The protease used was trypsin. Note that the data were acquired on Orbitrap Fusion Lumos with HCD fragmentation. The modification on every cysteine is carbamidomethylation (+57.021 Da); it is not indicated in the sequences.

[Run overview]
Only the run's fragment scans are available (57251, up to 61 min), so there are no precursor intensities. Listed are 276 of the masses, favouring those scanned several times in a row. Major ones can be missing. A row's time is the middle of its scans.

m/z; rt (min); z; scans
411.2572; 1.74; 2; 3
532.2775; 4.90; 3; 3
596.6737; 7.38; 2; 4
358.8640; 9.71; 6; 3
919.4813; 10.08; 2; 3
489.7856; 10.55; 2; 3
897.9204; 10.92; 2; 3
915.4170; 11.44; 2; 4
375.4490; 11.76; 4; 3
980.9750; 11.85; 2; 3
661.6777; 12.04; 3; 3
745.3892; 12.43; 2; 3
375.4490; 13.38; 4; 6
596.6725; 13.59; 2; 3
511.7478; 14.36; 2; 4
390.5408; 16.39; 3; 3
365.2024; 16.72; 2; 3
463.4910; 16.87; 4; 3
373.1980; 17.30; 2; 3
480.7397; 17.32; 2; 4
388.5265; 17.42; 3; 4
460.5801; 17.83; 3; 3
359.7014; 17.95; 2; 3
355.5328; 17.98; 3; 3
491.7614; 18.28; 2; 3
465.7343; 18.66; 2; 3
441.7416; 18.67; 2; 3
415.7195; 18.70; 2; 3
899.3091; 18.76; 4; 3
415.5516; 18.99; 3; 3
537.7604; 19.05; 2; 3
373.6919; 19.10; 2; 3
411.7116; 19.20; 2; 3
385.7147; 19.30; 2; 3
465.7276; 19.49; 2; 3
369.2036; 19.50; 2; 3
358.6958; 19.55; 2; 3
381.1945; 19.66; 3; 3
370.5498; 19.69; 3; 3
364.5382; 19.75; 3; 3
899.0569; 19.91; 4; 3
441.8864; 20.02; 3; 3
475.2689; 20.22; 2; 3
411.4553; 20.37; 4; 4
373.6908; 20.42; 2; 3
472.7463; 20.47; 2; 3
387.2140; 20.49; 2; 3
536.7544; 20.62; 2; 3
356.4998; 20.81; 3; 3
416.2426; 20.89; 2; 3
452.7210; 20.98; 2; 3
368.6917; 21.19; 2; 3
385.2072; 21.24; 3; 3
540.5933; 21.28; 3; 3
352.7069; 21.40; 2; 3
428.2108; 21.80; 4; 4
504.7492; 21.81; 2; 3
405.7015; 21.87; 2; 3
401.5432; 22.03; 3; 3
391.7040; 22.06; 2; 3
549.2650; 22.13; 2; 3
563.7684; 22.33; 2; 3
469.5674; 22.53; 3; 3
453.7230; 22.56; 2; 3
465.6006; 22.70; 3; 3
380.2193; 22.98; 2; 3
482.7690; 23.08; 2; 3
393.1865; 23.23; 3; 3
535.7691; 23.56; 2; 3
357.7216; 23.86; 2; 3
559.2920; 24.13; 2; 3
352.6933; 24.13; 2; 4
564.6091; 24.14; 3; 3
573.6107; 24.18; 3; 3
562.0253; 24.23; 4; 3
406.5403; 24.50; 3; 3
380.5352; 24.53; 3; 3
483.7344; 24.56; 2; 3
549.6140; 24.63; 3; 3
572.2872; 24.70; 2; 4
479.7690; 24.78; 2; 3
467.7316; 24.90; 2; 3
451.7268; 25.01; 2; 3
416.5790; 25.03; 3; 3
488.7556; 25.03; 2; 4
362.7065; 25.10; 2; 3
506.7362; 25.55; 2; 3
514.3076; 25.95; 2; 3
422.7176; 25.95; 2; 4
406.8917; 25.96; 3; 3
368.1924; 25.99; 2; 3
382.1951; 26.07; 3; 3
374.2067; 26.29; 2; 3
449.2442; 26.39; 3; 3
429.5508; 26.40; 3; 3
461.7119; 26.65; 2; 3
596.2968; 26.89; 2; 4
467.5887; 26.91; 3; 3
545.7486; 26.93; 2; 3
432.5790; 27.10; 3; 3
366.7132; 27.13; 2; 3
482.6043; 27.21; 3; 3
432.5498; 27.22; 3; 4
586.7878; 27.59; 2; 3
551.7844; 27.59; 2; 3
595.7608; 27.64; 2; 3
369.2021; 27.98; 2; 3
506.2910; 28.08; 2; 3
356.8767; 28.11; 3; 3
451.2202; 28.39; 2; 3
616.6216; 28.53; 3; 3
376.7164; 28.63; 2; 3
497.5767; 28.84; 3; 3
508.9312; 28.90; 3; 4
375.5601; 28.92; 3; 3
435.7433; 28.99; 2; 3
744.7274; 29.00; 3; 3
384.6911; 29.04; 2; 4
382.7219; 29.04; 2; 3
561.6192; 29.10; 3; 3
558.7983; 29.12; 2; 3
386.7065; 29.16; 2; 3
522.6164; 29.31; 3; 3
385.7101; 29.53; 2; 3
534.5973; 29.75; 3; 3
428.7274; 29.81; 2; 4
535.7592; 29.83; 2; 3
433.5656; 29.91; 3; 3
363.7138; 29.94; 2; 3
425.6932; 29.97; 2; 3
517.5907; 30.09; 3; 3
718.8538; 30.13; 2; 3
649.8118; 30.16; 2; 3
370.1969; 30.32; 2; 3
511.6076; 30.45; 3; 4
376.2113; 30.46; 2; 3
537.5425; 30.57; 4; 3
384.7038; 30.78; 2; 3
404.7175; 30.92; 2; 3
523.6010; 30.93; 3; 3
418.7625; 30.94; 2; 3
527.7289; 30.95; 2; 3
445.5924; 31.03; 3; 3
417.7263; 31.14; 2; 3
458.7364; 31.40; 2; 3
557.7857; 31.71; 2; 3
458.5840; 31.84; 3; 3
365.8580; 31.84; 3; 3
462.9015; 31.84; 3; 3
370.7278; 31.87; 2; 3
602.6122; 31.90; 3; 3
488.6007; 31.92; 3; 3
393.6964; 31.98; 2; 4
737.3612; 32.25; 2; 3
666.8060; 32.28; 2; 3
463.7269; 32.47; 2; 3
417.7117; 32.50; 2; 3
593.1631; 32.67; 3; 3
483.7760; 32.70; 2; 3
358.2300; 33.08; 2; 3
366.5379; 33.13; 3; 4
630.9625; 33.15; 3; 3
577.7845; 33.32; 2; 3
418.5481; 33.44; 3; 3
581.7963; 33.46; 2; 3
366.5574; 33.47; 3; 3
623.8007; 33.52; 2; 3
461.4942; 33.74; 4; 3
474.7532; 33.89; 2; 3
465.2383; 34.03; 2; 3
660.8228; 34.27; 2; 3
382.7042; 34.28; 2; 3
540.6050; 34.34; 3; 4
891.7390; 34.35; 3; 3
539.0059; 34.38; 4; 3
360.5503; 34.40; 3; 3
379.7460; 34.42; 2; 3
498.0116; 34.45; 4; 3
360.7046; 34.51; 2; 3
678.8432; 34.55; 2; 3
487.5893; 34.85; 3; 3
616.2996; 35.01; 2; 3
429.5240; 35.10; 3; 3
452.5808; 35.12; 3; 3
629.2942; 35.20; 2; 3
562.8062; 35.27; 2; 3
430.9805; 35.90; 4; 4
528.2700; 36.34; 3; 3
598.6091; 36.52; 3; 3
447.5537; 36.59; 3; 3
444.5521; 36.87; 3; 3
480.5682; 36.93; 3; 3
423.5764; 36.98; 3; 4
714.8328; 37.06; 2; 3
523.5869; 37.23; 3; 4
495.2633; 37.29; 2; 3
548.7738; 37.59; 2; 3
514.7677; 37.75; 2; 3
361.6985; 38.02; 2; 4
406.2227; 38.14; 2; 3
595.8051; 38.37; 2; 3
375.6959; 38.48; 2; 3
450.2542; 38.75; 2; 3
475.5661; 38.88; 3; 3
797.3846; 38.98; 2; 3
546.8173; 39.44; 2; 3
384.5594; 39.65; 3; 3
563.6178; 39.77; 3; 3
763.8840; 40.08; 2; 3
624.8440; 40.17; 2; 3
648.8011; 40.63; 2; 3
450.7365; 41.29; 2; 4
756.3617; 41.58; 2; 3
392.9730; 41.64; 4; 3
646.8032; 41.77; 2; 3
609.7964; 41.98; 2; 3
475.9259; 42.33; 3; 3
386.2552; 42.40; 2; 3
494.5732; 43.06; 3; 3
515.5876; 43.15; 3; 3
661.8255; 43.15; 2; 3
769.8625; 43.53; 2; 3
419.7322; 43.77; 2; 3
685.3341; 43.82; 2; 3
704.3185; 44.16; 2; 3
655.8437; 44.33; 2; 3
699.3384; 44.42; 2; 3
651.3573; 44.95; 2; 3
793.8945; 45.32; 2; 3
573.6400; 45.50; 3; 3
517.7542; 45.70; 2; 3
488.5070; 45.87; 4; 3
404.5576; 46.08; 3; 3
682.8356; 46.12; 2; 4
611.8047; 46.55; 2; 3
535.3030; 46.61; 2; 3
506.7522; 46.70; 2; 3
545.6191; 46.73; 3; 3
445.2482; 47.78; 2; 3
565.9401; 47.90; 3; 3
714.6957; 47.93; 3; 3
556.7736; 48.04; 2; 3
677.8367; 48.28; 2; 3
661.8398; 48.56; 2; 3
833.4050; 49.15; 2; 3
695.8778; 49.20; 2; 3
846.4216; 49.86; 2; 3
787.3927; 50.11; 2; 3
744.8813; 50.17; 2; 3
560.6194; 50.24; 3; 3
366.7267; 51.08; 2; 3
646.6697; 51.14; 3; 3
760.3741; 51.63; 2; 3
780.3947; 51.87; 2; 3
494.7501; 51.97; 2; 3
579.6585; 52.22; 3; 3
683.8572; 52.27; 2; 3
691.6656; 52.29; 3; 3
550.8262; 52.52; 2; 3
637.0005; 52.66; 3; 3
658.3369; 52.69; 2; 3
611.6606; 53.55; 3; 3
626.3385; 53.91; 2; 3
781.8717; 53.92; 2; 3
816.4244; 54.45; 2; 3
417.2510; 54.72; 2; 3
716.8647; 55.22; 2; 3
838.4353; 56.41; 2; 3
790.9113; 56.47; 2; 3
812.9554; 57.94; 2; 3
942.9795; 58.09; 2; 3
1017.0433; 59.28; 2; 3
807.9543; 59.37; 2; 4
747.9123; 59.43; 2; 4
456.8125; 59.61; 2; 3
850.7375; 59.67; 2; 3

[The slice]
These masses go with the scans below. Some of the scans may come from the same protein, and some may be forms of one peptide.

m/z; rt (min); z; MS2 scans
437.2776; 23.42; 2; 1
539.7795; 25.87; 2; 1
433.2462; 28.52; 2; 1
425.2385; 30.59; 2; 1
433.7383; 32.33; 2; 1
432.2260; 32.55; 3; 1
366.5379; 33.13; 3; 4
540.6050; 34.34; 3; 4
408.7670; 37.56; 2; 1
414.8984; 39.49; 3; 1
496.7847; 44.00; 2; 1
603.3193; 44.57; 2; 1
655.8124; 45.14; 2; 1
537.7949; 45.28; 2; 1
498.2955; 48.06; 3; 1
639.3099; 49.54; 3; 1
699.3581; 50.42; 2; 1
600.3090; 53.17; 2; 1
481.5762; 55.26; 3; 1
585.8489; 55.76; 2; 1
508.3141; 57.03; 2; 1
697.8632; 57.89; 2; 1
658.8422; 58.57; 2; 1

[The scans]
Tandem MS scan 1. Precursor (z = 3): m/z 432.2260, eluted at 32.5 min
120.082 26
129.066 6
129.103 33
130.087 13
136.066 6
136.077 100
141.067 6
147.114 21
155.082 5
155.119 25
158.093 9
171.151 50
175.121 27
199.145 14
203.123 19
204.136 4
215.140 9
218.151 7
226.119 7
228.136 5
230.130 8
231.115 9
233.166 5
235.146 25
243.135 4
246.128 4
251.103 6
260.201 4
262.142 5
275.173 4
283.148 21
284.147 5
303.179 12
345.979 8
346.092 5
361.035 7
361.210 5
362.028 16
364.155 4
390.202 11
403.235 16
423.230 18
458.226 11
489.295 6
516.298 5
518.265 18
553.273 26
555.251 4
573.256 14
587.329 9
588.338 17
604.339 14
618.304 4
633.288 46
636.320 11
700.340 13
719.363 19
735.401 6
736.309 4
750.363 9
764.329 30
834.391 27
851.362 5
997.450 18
Fragment ions: {"y1 +K": 147.114, "y2 +D": 262.142, "y3 +V": 361.210, "y4 +K": 489.295, "y5 +D": 604.339, "y6 +N[Deamidated]": 719.363, "y7 +D": 834.391, "y8 +Y": 997.450, "b2 +VV": 199.145, "y1-H2O": 129.103, "y1-NH3": 130.087, "a2": 171.151, "internal DN[Deamidated]D": 346.092, "internal N[Deamidated]DKV": 458.226, "imm. Y": 136.077}
Proposed sequence: VVVYDN[Deamidated]DKVDK
Confidence: 99%

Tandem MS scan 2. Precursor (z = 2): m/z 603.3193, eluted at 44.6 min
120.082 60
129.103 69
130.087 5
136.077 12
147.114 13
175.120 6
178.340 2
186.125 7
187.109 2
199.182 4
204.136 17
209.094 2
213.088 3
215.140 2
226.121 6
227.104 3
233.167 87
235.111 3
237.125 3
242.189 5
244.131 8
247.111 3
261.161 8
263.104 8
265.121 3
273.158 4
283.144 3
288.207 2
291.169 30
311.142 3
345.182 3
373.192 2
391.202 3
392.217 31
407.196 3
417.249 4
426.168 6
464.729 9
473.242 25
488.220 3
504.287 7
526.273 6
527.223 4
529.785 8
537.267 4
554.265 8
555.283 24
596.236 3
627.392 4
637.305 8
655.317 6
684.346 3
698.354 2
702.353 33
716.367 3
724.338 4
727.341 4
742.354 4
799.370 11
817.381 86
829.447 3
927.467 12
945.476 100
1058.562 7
Fragment ions: {"y1 +K": 147.114, "y2 +G": 204.136, "y3 +S": 291.169, "y4 +T": 392.217, "y5 +Y": 555.283, "y6 +F": 702.353, "y7 +D": 817.381, "y8 +K": 945.476, "y8++": 473.242, "y9 +I": 1058.562, "y9++": 529.785, "b2 +FI": 261.161, "b4 +KD": 504.287, "y1-H2O": 129.103, "y1-NH3": 130.087, "y2-H2O": 186.125, "y2-NH3": 187.109, "y3-H2O": 273.158, "y5-H2O": 537.267, "y6-H2O": 684.346, "y7-H2O": 799.370, "y8-H2O": 927.467, "y8-NH3++": 464.729, "a2": 233.167, "internal DF-CO": 235.111, "internal YT-CO": 237.125, "internal IK": 242.189, "internal KD": 244.131, "internal YT-H2O": 247.111, "internal DF": 263.104, "internal YT": 265.121, "internal FY": 311.142, "internal KDF": 391.202, "internal DFY": 426.168, "internal KDFY": 554.265, "imm. F": 120.082, "imm. Y": 136.077}
Proposed sequence: FIKDFYTSGK
Confidence: 99%

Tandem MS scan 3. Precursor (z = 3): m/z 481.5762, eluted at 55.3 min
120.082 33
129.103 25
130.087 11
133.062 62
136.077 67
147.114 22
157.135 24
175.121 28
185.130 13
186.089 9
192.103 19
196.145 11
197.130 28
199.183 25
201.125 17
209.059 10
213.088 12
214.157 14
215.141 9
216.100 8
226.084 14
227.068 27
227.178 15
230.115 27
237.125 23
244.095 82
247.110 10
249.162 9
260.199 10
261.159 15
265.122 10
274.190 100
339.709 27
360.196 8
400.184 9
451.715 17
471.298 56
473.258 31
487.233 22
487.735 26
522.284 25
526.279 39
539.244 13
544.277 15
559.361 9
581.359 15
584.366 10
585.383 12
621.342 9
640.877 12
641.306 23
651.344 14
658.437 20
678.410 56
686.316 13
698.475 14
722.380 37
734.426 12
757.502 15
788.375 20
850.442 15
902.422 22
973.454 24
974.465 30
Fragment ions: {"y1 +R": 175.121, "y2 +V": 274.190, "y4 +HD": 526.279, "y5 +D": 641.306, "y6 +F": 788.375, "y7 +N": 902.422, "y7++": 451.715, "y8 +A": 973.454, "y8++": 487.233, "b2 +DQ": 244.095, "b2-H2O": 226.084, "b2-NH3": 227.068, "a2": 216.100, "imm. F": 120.082, "y8++ isotope": 487.735}
Proposed sequence: DQILANFDHDVR
Confidence: 99%

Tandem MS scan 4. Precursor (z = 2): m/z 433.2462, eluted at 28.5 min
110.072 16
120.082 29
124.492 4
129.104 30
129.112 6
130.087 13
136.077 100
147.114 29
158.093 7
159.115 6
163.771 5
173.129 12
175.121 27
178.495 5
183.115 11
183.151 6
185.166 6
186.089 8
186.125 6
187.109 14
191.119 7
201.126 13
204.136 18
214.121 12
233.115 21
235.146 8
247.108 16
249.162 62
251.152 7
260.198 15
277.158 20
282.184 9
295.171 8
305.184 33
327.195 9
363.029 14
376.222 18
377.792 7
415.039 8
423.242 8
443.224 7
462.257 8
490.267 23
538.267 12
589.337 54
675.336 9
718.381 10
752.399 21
Fragment ions: {"y1 +K": 147.114, "y2 +G": 204.136, "y3 +T": 305.184, "y6 +VNA": 589.337, "y6++": 295.171, "y7 +Y": 752.399, "b2 +LY": 277.158, "b3 +V": 376.222, "b4 +N": 490.267, "y1-H2O": 129.104, "y1-NH3": 130.087, "y2-H2O": 186.125, "y2-NH3": 187.109, "a2": 249.162, "internal NA-CO": 158.093, "internal NA": 186.089, "internal VN": 214.121, "imm. Y": 136.077}
Proposed sequence: LYVNATGK
Confidence: 99%

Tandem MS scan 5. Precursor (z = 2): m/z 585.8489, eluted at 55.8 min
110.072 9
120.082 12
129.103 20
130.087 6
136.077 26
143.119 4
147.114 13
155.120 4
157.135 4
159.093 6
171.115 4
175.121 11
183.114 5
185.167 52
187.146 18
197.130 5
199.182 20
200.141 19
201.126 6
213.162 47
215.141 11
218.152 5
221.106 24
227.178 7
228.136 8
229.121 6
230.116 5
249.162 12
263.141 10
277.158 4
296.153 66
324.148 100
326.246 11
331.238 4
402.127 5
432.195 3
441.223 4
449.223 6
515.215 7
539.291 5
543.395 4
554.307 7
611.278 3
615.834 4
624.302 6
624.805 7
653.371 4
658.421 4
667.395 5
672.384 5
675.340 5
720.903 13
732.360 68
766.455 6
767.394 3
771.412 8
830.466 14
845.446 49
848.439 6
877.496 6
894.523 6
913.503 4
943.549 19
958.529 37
Fragment ions: {"y1 +K": 147.114, "y2 +A": 218.152, "y3 +L": 331.238, "y6 +NDD": 675.340, "y7 +G": 732.360, "y8 +I": 845.446, "y9 +I": 958.529, "b2 +LV": 213.162, "b3 +I": 326.246, "y1-H2O": 129.103, "y1-NH3": 130.087, "y2-H2O": 200.141, "y2-NH3": 201.126, "a2": 185.167, "internal GNDD": 402.127}
Proposed sequence: LVIIGNDDLAK
Confidence: 90%

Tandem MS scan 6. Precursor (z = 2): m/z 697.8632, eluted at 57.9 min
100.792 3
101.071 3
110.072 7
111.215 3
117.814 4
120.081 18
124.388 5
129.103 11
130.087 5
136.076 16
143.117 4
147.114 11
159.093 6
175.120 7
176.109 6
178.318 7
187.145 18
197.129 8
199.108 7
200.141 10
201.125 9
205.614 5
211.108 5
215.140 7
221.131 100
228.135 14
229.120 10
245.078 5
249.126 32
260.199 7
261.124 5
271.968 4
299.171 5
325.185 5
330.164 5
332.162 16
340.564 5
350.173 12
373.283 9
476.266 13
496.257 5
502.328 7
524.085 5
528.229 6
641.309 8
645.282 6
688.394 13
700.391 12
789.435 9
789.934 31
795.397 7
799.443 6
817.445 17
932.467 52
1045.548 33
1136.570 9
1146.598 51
Fragment ions: {"y1 +K": 147.114, "y2 +L": 260.199, "y3 +L": 373.283, "y4 +E": 502.328, "y6 +AD": 688.394, "y7 +E": 817.445, "y8 +D": 932.467, "y9 +L": 1045.548, "y10 +T": 1146.598, "b2 +TF": 249.126, "b3 +T": 350.173, "y1-H2O": 129.103, "y1-NH3": 130.087, "b3-H2O": 332.162, "a2": 221.131, "internal TL-CO": 187.145, "internal TL-H2O": 197.129, "internal LD-CO": 201.125, "internal TL": 215.140, "internal LD": 229.120, "internal DE": 245.078, "imm. F": 120.081}
Proposed sequence: TFTLDEADELLK
Confidence: 99%

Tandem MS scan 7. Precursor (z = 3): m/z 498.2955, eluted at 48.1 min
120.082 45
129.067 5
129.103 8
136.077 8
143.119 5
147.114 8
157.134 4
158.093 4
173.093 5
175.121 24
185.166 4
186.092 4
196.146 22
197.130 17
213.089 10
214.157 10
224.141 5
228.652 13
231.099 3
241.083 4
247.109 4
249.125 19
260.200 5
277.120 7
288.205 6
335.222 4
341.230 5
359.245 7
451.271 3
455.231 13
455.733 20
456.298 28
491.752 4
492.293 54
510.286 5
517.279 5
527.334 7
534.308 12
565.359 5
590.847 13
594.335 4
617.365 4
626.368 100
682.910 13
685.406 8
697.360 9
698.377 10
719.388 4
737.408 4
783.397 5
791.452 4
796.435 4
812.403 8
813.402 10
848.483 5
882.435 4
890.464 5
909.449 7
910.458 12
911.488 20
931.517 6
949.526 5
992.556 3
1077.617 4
Fragment ions: {"y1 +R": 175.121, "y2 +L": 288.205, "y3 +A": 359.245, "y4 +P": 456.298, "y4++": 228.652, "y5 +A": 527.334, "y7 +GT": 685.406, "y10++ +RPE": 534.308, "y11++ +L": 590.847, "y12++ +A": 626.368, "y13++ +I": 682.910, "y1-NH3": 158.093, "y3-H2O": 341.230, "y8-H2O": 796.435, "y12-H2O++": 617.365, "b2-H2O": 224.141, "b7-NH3": 791.452, "b9-NH3": 949.526, "b10-H2O++": 510.286, "b12-H2O++": 594.335, "a2": 214.157, "parent-H2O+++": 492.293, "internal TA": 173.093}
Proposed sequence: QIALRPEGTAPALR
Confidence: 99%

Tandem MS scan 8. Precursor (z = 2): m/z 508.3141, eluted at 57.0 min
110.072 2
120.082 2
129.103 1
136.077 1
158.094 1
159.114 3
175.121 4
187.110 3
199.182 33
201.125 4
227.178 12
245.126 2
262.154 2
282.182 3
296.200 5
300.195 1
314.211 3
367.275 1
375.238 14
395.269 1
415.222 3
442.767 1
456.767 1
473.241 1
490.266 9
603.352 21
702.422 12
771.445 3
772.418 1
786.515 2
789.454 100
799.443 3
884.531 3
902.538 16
Fragment ions: {"y1 +R": 175.121, "y2 +S": 262.154, "y3 +I": 375.238, "y4 +D": 490.266, "y5 +L": 603.352, "y6 +V": 702.422, "y7 +S": 789.454, "y8 +L": 902.538, "b2 +IL": 227.178, "b3 +S": 314.211, "y1-NH3": 158.094, "y2-NH3": 245.126, "y4-NH3": 473.241, "y7-H2O": 771.445, "y8-H2O": 884.531, "y8-H2O++": 442.767, "b3-H2O": 296.200, "b4-H2O": 395.269, "a2": 199.182, "internal SV-CO": 159.114, "internal SV": 187.110, "internal LS": 201.125, "internal LSV-H2O": 282.182, "internal LSV": 300.195, "internal SVLD": 415.222}
Proposed sequence: ILSVLDISR
Confidence: 99%

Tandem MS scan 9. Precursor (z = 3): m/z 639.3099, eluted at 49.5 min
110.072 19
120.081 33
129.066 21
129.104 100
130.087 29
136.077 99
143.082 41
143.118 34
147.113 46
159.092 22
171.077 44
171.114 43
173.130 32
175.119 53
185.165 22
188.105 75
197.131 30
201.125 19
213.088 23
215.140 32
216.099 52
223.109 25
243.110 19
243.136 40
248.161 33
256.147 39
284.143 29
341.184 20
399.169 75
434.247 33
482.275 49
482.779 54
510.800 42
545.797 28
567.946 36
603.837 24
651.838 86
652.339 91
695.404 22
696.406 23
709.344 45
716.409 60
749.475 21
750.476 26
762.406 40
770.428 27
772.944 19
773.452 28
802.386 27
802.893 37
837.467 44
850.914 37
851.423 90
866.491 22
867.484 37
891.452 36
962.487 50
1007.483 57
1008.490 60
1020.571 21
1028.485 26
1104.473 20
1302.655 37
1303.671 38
Fragment ions: {"y1 +K": 147.113, "y2 +T": 248.161, "y7": 762.406, "y8 +E": 891.452, "y9 +A": 962.487, "y10++ +K": 545.797, "y12 +PD": 1302.655, "y12++": 651.838, "y13++ +D": 709.344, "y14++ +W": 802.386, "y15++ +P": 850.914, "b2 +NT": 216.099, "y1-H2O": 129.104, "y1-NH3": 130.087, "b9-H2O": 1007.483, "a2": 188.105, "internal PDK": 341.184, "internal PWD": 399.169, "imm. W": 159.092, "y12++ isotope": 652.339, "y14++ isotope": 802.893, "b9-H2O isotope": 1008.490}
Proposed sequence: NTPWDPDKAESANELTK
Confidence: 99%

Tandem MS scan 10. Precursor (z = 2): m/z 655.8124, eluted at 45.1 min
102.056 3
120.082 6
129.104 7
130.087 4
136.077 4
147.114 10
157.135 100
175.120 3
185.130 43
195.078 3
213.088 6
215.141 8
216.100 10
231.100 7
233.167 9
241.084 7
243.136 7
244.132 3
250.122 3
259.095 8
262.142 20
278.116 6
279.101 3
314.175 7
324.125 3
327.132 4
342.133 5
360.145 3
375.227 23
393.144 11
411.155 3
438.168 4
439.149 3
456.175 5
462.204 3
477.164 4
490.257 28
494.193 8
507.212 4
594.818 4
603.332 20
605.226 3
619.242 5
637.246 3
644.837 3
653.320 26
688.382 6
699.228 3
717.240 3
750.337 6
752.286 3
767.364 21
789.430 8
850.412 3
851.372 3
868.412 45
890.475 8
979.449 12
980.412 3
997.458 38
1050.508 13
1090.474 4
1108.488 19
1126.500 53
Fragment ions: {"y1 +K": 147.114, "y2 +D": 262.142, "y3 +L": 375.227, "y4 +D": 490.257, "y5 +Y": 653.320, "y6 +N": 767.364, "y7 +T": 868.412, "y8 +E": 997.458, "y9 +E": 1126.500, "b2 +AL": 185.130, "b3 +E": 314.175, "y1-H2O": 129.104, "y1-NH3": 130.087, "y2-H2O": 244.132, "y6-NH3": 750.337, "y8-H2O": 979.449, "y9-H2O": 1108.488, "a2": 157.135, "internal ET-H2O": 213.088, "internal LE-CO": 215.141, "internal TN": 216.100, "internal ET": 231.100, "internal EE-H2O": 241.084, "internal LE": 243.136, "internal NY-CO": 250.122, "internal EE": 259.095, "internal NY": 278.116, "internal YD": 279.101, "internal EET-H2O": 342.133, "internal EET": 360.145, "internal NYD": 393.144, "internal TNYD": 494.193, "internal YDLD": 507.212, "imm. E": 102.056, "imm. Y": 136.077}
Proposed sequence: ALEETNYDLDK
Confidence: 99%

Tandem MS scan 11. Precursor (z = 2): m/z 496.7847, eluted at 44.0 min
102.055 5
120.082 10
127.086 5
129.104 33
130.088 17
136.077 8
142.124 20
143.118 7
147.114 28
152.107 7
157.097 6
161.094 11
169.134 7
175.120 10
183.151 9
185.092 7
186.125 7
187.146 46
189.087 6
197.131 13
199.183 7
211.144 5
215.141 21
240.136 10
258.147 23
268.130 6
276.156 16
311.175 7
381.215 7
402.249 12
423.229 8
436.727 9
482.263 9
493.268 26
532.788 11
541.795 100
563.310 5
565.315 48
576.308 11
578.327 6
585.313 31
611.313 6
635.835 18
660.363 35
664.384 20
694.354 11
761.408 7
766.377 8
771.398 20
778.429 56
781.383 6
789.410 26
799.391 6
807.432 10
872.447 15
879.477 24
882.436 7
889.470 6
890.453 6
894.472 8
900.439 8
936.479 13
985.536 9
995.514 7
Fragment ions: {"y1 +R": 175.120, "y3 +LN": 402.249, "y4 +Y": 565.315, "y5 +V": 664.384, "y6 +N": 778.429, "y7 +T": 879.477, "b2 +LT": 215.141, "y6-NH3": 761.408, "b2-H2O": 197.131, "b3-H2O": 311.175, "a2": 187.146, "imm. Y": 136.077}
Proposed sequence: LTNVYLNR
Confidence: 99%

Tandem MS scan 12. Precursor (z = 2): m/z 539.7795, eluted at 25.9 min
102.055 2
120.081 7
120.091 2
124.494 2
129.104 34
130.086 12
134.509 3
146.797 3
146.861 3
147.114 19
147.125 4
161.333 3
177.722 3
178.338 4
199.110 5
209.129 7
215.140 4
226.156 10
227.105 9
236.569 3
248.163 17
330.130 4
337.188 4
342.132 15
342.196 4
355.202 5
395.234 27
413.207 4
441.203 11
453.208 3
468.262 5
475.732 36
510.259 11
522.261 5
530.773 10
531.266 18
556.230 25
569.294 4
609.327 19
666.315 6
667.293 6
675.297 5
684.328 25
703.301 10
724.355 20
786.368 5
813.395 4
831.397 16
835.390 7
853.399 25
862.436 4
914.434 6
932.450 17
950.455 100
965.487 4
Fragment ions: {"y1 +K": 147.114, "y2 +T": 248.163, "y3 +F": 395.234, "y4 +D": 510.259, "y5 +V": 609.327, "y6 +D": 724.355, "y7 +E": 853.399, "y8 +P": 950.455, "y8++": 475.732, "b2 +KP": 226.156, "b3 +E": 355.202, "b5 +DV": 569.294, "b6 +D": 684.328, "b7 +F": 831.397, "b8 +T": 932.450, "y1-H2O": 129.104, "y1-NH3": 130.086, "y7-H2O": 835.390, "b2-NH3": 209.129, "b3-H2O": 337.188, "b4-NH3": 453.208, "b4-NH3++": 227.105, "b6-H2O": 666.315, "b6-NH3": 667.293, "b7-H2O": 813.395, "b8-H2O": 914.434, "parent-H2O++": 530.773, "parent-NH3++": 531.266, "internal DVD": 330.130, "internal PED": 342.132, "internal PEDV": 441.203, "internal PEDVD": 556.230, "internal PEDVDF": 703.301, "imm. E": 102.055, "imm. F": 120.081}
Proposed sequence: KPEDVDFTK
Confidence: 99%

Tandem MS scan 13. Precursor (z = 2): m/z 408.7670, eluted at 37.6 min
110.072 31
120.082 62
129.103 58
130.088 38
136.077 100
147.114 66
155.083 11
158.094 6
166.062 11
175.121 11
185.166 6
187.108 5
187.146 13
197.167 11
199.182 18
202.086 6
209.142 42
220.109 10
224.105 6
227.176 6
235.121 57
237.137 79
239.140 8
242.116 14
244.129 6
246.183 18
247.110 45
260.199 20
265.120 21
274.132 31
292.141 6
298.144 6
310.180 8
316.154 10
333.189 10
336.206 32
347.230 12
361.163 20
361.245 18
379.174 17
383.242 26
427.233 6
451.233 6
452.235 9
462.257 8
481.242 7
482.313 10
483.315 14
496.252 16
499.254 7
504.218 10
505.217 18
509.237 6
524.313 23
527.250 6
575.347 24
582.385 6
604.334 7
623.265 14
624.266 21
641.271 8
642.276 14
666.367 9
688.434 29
Fragment ions: {"y1 +K": 147.114, "y2 +L": 260.199, "y3 +S": 347.230, "y4 +D": 462.257, "y5 +L": 575.347, "y6 +L": 688.434, "y1-H2O": 129.103, "y1-NH3": 130.088, "y6-NH3++": 336.206}
Proposed sequence: KLLDSLK
Confidence: 99%
Another precursor seems to contribute: HPGSFDVVHVK [z=3] - b2 235.121, y2 246.183, b3 292.141, b4 379.174, y3 383.242, y4 482.313, b6 641.271

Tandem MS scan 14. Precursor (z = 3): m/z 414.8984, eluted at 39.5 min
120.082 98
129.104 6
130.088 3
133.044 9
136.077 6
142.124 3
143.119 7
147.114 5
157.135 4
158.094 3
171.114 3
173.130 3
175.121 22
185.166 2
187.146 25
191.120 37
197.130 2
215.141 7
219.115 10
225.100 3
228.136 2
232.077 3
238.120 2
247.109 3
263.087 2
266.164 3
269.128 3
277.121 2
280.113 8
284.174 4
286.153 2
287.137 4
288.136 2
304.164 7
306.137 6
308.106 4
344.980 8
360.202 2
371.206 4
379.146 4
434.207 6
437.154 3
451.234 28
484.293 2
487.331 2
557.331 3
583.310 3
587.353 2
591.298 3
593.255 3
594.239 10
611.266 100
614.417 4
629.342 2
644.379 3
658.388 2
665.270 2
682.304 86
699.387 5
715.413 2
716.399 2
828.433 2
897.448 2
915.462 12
Fragment ions: {"y1 +K": 147.114, "y2 +H": 284.174, "y3 +S": 371.206, "y4 +L": 484.293, "y6 +TN": 699.387, "y7 +E": 828.433, "y8 +S": 915.462, "b2 +IT": 215.141, "y1-H2O": 129.104, "y1-NH3": 130.088, "y2-H2O": 266.164, "y8-H2O": 897.448, "b2-H2O": 197.130, "a2": 187.146}
Proposed sequence: ITISETNLSHK
Confidence: 90%

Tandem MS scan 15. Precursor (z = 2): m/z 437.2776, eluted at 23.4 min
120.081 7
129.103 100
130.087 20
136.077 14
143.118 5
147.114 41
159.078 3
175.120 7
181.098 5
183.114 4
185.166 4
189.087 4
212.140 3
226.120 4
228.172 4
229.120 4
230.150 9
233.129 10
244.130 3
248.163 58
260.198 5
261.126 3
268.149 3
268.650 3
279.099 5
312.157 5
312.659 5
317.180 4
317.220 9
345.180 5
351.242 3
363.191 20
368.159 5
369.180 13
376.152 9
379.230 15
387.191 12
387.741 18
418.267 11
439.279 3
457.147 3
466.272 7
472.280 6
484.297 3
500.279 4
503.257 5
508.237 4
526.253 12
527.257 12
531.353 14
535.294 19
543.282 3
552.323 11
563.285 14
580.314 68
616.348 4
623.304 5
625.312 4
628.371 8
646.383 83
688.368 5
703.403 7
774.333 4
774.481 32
Fragment ions: {"y1 +K": 147.114, "y2 +I": 260.198, "y3 +G": 317.220, "y4 +T": 418.267, "y5 +L": 531.353, "y6 +D": 646.383, "y7 +K": 774.481, "y7++": 387.741, "b2 +VK": 228.172, "y1-H2O": 129.103, "y1-NH3": 130.087, "y6-H2O": 628.371, "y7-NH3++": 379.230, "internal DLTG": 387.191}
Proposed sequence: VKDLTGIK
Confidence: 99%

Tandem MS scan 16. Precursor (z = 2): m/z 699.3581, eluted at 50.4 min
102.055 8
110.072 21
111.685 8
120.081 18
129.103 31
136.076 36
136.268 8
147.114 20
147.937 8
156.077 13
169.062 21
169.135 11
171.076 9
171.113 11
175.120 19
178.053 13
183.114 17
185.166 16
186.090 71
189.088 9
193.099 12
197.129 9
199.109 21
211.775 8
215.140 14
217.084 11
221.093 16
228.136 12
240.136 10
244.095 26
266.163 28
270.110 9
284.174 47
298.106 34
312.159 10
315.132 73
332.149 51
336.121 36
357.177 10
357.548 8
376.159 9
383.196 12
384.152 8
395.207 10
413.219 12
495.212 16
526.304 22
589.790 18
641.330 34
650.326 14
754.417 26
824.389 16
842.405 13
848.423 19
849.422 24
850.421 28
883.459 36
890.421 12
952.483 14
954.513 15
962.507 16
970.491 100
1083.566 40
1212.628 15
Fragment ions: {"y1 +K": 147.114, "y2 +H": 284.174, "y3 +E": 413.219, "y4 +L": 526.304, "y5 +D": 641.330, "y6 +L": 754.417, "y7 +E": 883.459, "y8 +S": 970.491, "y10 +EL": 1212.628, "b2 +AN": 186.090, "b3 +E": 315.132, "y1-H2O": 129.103, "y2-H2O": 266.163, "y3-H2O": 395.207, "y8-H2O": 952.483, "b2-NH3": 169.062, "b3-NH3": 298.106, "internal SE-CO": 189.088, "internal SE": 217.084, "internal NE": 244.095, "internal NEL": 357.177, "imm. E": 102.055, "imm. H": 110.072}
Proposed sequence: ANELSELDLEHK
Confidence: 99%

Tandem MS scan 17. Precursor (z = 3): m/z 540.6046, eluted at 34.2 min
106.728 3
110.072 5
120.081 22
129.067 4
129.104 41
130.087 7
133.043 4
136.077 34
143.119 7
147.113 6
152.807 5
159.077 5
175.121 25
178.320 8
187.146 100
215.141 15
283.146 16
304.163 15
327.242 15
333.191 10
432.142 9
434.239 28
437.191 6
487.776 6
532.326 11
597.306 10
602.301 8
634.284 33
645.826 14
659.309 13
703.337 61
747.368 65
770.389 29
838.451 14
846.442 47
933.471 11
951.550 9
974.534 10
Fragment ions: {"y1 +R": 175.121, "y2 +E": 304.163, "y5 +SNE": 634.284, "y6 +L": 747.368, "y7 +V": 846.442, "y8 +K": 974.534, "y8++": 487.776, "y10++ +ND": 602.301, "y11++ +S": 645.826, "y12++ +D": 703.337, "b2 +TL": 215.141, "a2": 187.146, "internal DSND": 432.142}
Proposed sequence: TLDSNDKVLSNEER
Confidence: 99%

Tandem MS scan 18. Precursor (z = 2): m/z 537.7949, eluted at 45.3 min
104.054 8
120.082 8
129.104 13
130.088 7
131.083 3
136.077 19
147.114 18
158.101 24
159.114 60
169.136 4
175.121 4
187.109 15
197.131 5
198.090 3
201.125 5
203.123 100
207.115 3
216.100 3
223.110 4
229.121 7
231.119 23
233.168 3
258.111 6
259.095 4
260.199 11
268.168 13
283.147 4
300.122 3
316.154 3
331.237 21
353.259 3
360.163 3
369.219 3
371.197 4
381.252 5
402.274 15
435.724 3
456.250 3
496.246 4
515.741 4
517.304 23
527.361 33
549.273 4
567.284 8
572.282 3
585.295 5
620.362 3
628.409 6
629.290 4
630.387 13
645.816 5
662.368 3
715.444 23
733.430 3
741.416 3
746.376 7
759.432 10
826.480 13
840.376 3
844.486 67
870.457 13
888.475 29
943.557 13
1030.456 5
Fragment ions: {"y1 +K": 147.114, "y2 +I": 260.199, "y3 +A": 331.237, "y4 +A": 402.274, "y5 +N[Deamidated]": 517.304, "y6 +L": 630.387, "y7 +E": 759.432, "y8 +E": 888.475, "b2 +SV": 187.109, "b3 +E": 316.154, "y1-H2O": 129.104, "y1-NH3": 130.088, "y7-H2O": 741.416, "y8-H2O": 870.457, "a2": 159.114, "internal N[Deamidated]AA": 258.111, "internal LN[Deamidated]AA": 371.197}
Proposed sequence: SVEELN[Deamidated]AAIK
Confidence: 99%

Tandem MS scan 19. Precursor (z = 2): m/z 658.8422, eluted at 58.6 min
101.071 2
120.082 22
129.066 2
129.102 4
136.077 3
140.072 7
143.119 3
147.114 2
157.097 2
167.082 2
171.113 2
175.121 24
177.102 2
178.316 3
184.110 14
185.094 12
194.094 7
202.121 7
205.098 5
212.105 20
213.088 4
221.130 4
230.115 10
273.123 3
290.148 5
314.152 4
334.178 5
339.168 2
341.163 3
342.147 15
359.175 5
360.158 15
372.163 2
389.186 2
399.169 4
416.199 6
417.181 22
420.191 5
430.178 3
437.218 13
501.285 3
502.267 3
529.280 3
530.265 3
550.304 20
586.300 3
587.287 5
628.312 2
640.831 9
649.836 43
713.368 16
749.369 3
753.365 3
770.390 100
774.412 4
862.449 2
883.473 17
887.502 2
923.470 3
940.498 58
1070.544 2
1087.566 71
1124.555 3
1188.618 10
Fragment ions: {"y1 +R": 175.121, "y2 +D": 290.148, "y3 +F": 437.218, "y4 +L": 550.304, "y5 +Y": 713.368, "y6 +G": 770.390, "y7 +L": 883.473, "y8 +G": 940.498, "y9 +F": 1087.566, "y10 +T": 1188.618, "b2 +QT": 230.115, "y2-NH3": 273.123, "y3-NH3": 420.191, "y6-NH3": 753.365, "y8-NH3": 923.470, "y9-NH3": 1070.544, "b2-H2O": 212.105, "b2-NH3": 213.088, "b3-H2O": 359.175, "b3-NH3": 360.158, "b4-H2O": 416.199, "b4-NH3": 417.181, "b5-H2O": 529.280, "b5-NH3": 530.265, "b6-H2O": 586.300, "b6-NH3": 587.287, "b7-H2O": 749.369, "b8-H2O": 862.449, "b10-H2O": 1124.555, "a1": 101.071, "a2": 202.121, "parent-H2O++": 649.836, "internal GL-CO": 143.119, "internal GL": 171.113, "internal FG-CO": 177.102, "internal FG": 205.098, "internal LGY": 334.178, "imm. F": 120.082, "imm. Y": 136.077}
Proposed sequence: QTFGLGYLFDR
Confidence: 99%

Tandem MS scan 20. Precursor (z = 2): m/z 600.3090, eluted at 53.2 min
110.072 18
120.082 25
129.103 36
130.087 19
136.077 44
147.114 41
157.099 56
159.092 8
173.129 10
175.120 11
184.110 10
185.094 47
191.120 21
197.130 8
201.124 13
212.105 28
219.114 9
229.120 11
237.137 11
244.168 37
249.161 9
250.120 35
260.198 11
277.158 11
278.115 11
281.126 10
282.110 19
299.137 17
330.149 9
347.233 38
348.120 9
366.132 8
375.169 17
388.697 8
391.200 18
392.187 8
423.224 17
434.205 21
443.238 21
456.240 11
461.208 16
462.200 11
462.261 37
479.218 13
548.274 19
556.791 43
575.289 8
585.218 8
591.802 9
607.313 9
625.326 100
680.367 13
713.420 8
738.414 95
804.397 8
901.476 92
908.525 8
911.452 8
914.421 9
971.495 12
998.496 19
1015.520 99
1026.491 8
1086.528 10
Fragment ions: {"y1 +K": 147.114, "y2 +I": 260.198, "y3 +S": 347.233, "y4 +D": 462.261, "y5 +Y": 625.326, "y6 +L": 738.414, "y7 +Y": 901.476, "y8 +N": 1015.520, "y9++ +P": 556.791, "b2 +SP": 185.094, "b3 +N": 299.137, "b4 +Y": 462.200, "b5 +L": 575.289, "y1-H2O": 129.103, "y1-NH3": 130.087, "y5-H2O": 607.313, "y8-NH3": 998.496, "y9-NH3++": 548.274, "b3-H2O": 281.126, "b3-NH3": 282.110, "a2": 157.099, "a4": 434.205, "internal SI-CO": 173.129, "internal PN-CO": 184.110, "internal SI": 201.124, "internal PN": 212.105, "internal YL-CO": 249.161, "internal NY-CO": 250.120, "internal YL": 277.158, "internal NY": 278.115, "internal YDS-H2O": 348.120, "internal YDS": 366.132, "internal PNY": 375.169, "internal NYL": 391.200, "internal LYD": 392.187, "internal LYDS": 479.218, "imm. Y": 136.077}
Proposed sequence: SPNYLYDSIK
Confidence: 99%

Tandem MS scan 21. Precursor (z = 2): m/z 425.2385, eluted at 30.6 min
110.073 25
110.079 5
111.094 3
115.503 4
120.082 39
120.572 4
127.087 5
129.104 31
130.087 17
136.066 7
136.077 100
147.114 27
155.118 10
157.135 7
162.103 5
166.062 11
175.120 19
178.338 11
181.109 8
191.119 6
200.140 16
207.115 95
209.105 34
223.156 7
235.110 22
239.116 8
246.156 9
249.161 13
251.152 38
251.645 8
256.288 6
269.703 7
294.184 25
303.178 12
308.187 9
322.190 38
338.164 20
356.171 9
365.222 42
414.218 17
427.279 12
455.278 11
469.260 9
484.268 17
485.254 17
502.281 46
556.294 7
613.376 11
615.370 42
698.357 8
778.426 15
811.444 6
Fragment ions: {"y1 +K": 147.114, "y2 +F": 294.184, "y3 +A": 365.222, "y4 +H": 502.281, "y4++": 251.645, "y5 +I": 615.370, "y5++": 308.187, "y6 +Y": 778.426, "b2 +AY": 235.110, "b4 +IH": 485.254, "b5 +A": 556.294, "y1-H2O": 129.104, "y1-NH3": 130.087, "y4-H2O": 484.268, "a2": 207.115, "internal HA-CO": 181.109, "internal HA": 209.105, "internal IH-CO": 223.156, "internal IH": 251.152, "internal IHA": 322.190, "internal YIH": 414.218, "internal IHAF": 469.260, "imm. H": 110.073, "imm. F": 120.082, "imm. Y": 136.077}
Proposed sequence: AYIHAFK
Confidence: 99%

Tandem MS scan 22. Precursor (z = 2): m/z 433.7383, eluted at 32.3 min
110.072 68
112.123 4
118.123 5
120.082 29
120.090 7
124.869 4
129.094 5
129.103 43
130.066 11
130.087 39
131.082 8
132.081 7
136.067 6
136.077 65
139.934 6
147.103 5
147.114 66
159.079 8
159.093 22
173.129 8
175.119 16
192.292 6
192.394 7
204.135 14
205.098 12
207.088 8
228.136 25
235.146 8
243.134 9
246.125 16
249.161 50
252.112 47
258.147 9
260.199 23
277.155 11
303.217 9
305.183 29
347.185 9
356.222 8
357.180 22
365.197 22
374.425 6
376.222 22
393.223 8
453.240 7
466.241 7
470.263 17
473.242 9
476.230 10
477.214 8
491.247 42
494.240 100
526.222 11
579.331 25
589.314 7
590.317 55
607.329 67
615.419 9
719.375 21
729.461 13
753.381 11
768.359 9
Compared with scan 4, the neutral mass is about 0.98 Da heavier. Shared peaks include scan 4's b2, b3, y1, y2 and y3. Moved by the same mass: scan 4's b4 to 491.247, y6 to 590.317, y7 to 753.381.
Fragment ions: {"y1 +K": 147.114, "y2 +G": 204.135, "y3 +T": 305.183, "y5++ +N[Deamidated]A": 246.125, "y6 +V": 590.317, "y7 +Y": 753.381, "b2 +LY": 277.155, "b3 +V": 376.222, "b4 +N[Deamidated]": 491.247, "y1-H2O": 129.103, "y1-NH3": 130.087, "b4-H2O": 473.242, "a2": 249.161, "imm. Y": 136.077}
Proposed sequence: LYVN[Deamidated]ATGK
Confidence: 99%

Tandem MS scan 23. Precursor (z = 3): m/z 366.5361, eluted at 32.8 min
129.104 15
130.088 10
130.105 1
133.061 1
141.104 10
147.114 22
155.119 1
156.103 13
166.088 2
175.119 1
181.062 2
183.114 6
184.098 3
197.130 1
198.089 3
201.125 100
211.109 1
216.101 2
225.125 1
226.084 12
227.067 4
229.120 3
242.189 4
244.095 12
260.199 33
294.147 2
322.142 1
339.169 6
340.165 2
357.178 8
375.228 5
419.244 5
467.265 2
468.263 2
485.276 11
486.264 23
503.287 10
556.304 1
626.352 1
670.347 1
Fragment ions: {"y1 +R": 175.119, "y3 +PF": 419.244, "y4 +H": 556.304, "y5 +N": 670.347, "b2 +NT": 216.101, "b2-H2O": 198.089}
Proposed sequence: NTLVNHPFR
Confidence: 90%

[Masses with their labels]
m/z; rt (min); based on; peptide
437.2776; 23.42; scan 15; VKDLTGIK
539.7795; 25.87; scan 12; KPEDVDFTK
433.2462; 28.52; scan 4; LYVNATGK
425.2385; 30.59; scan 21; AYIHAFK
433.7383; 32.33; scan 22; LYVN[Deamidated]ATGK
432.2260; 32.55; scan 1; VVVYDN[Deamidated]DKVDK
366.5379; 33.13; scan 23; NTLVNHPFR
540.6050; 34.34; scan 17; TLDSNDKVLSNEER
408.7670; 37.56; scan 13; KLLDSLK
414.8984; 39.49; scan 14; ITISETNLSHK
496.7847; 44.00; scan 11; LTNVYLNR
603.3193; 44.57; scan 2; FIKDFYTSGK
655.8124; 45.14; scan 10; ALEETNYDLDK
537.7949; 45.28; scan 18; SVEELN[Deamidated]AAIK
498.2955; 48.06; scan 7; QIALRPEGTAPALR
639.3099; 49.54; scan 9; NTPWDPDKAESANELTK
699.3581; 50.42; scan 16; ANELSELDLEHK
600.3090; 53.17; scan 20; SPNYLYDSIK
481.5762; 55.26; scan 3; DQILANFDHDVR
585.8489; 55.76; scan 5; LVIIGNDDLAK
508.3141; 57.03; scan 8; ILSVLDISR
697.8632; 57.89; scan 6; TFTLDEADELLK
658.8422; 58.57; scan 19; QTFGLGYLFDR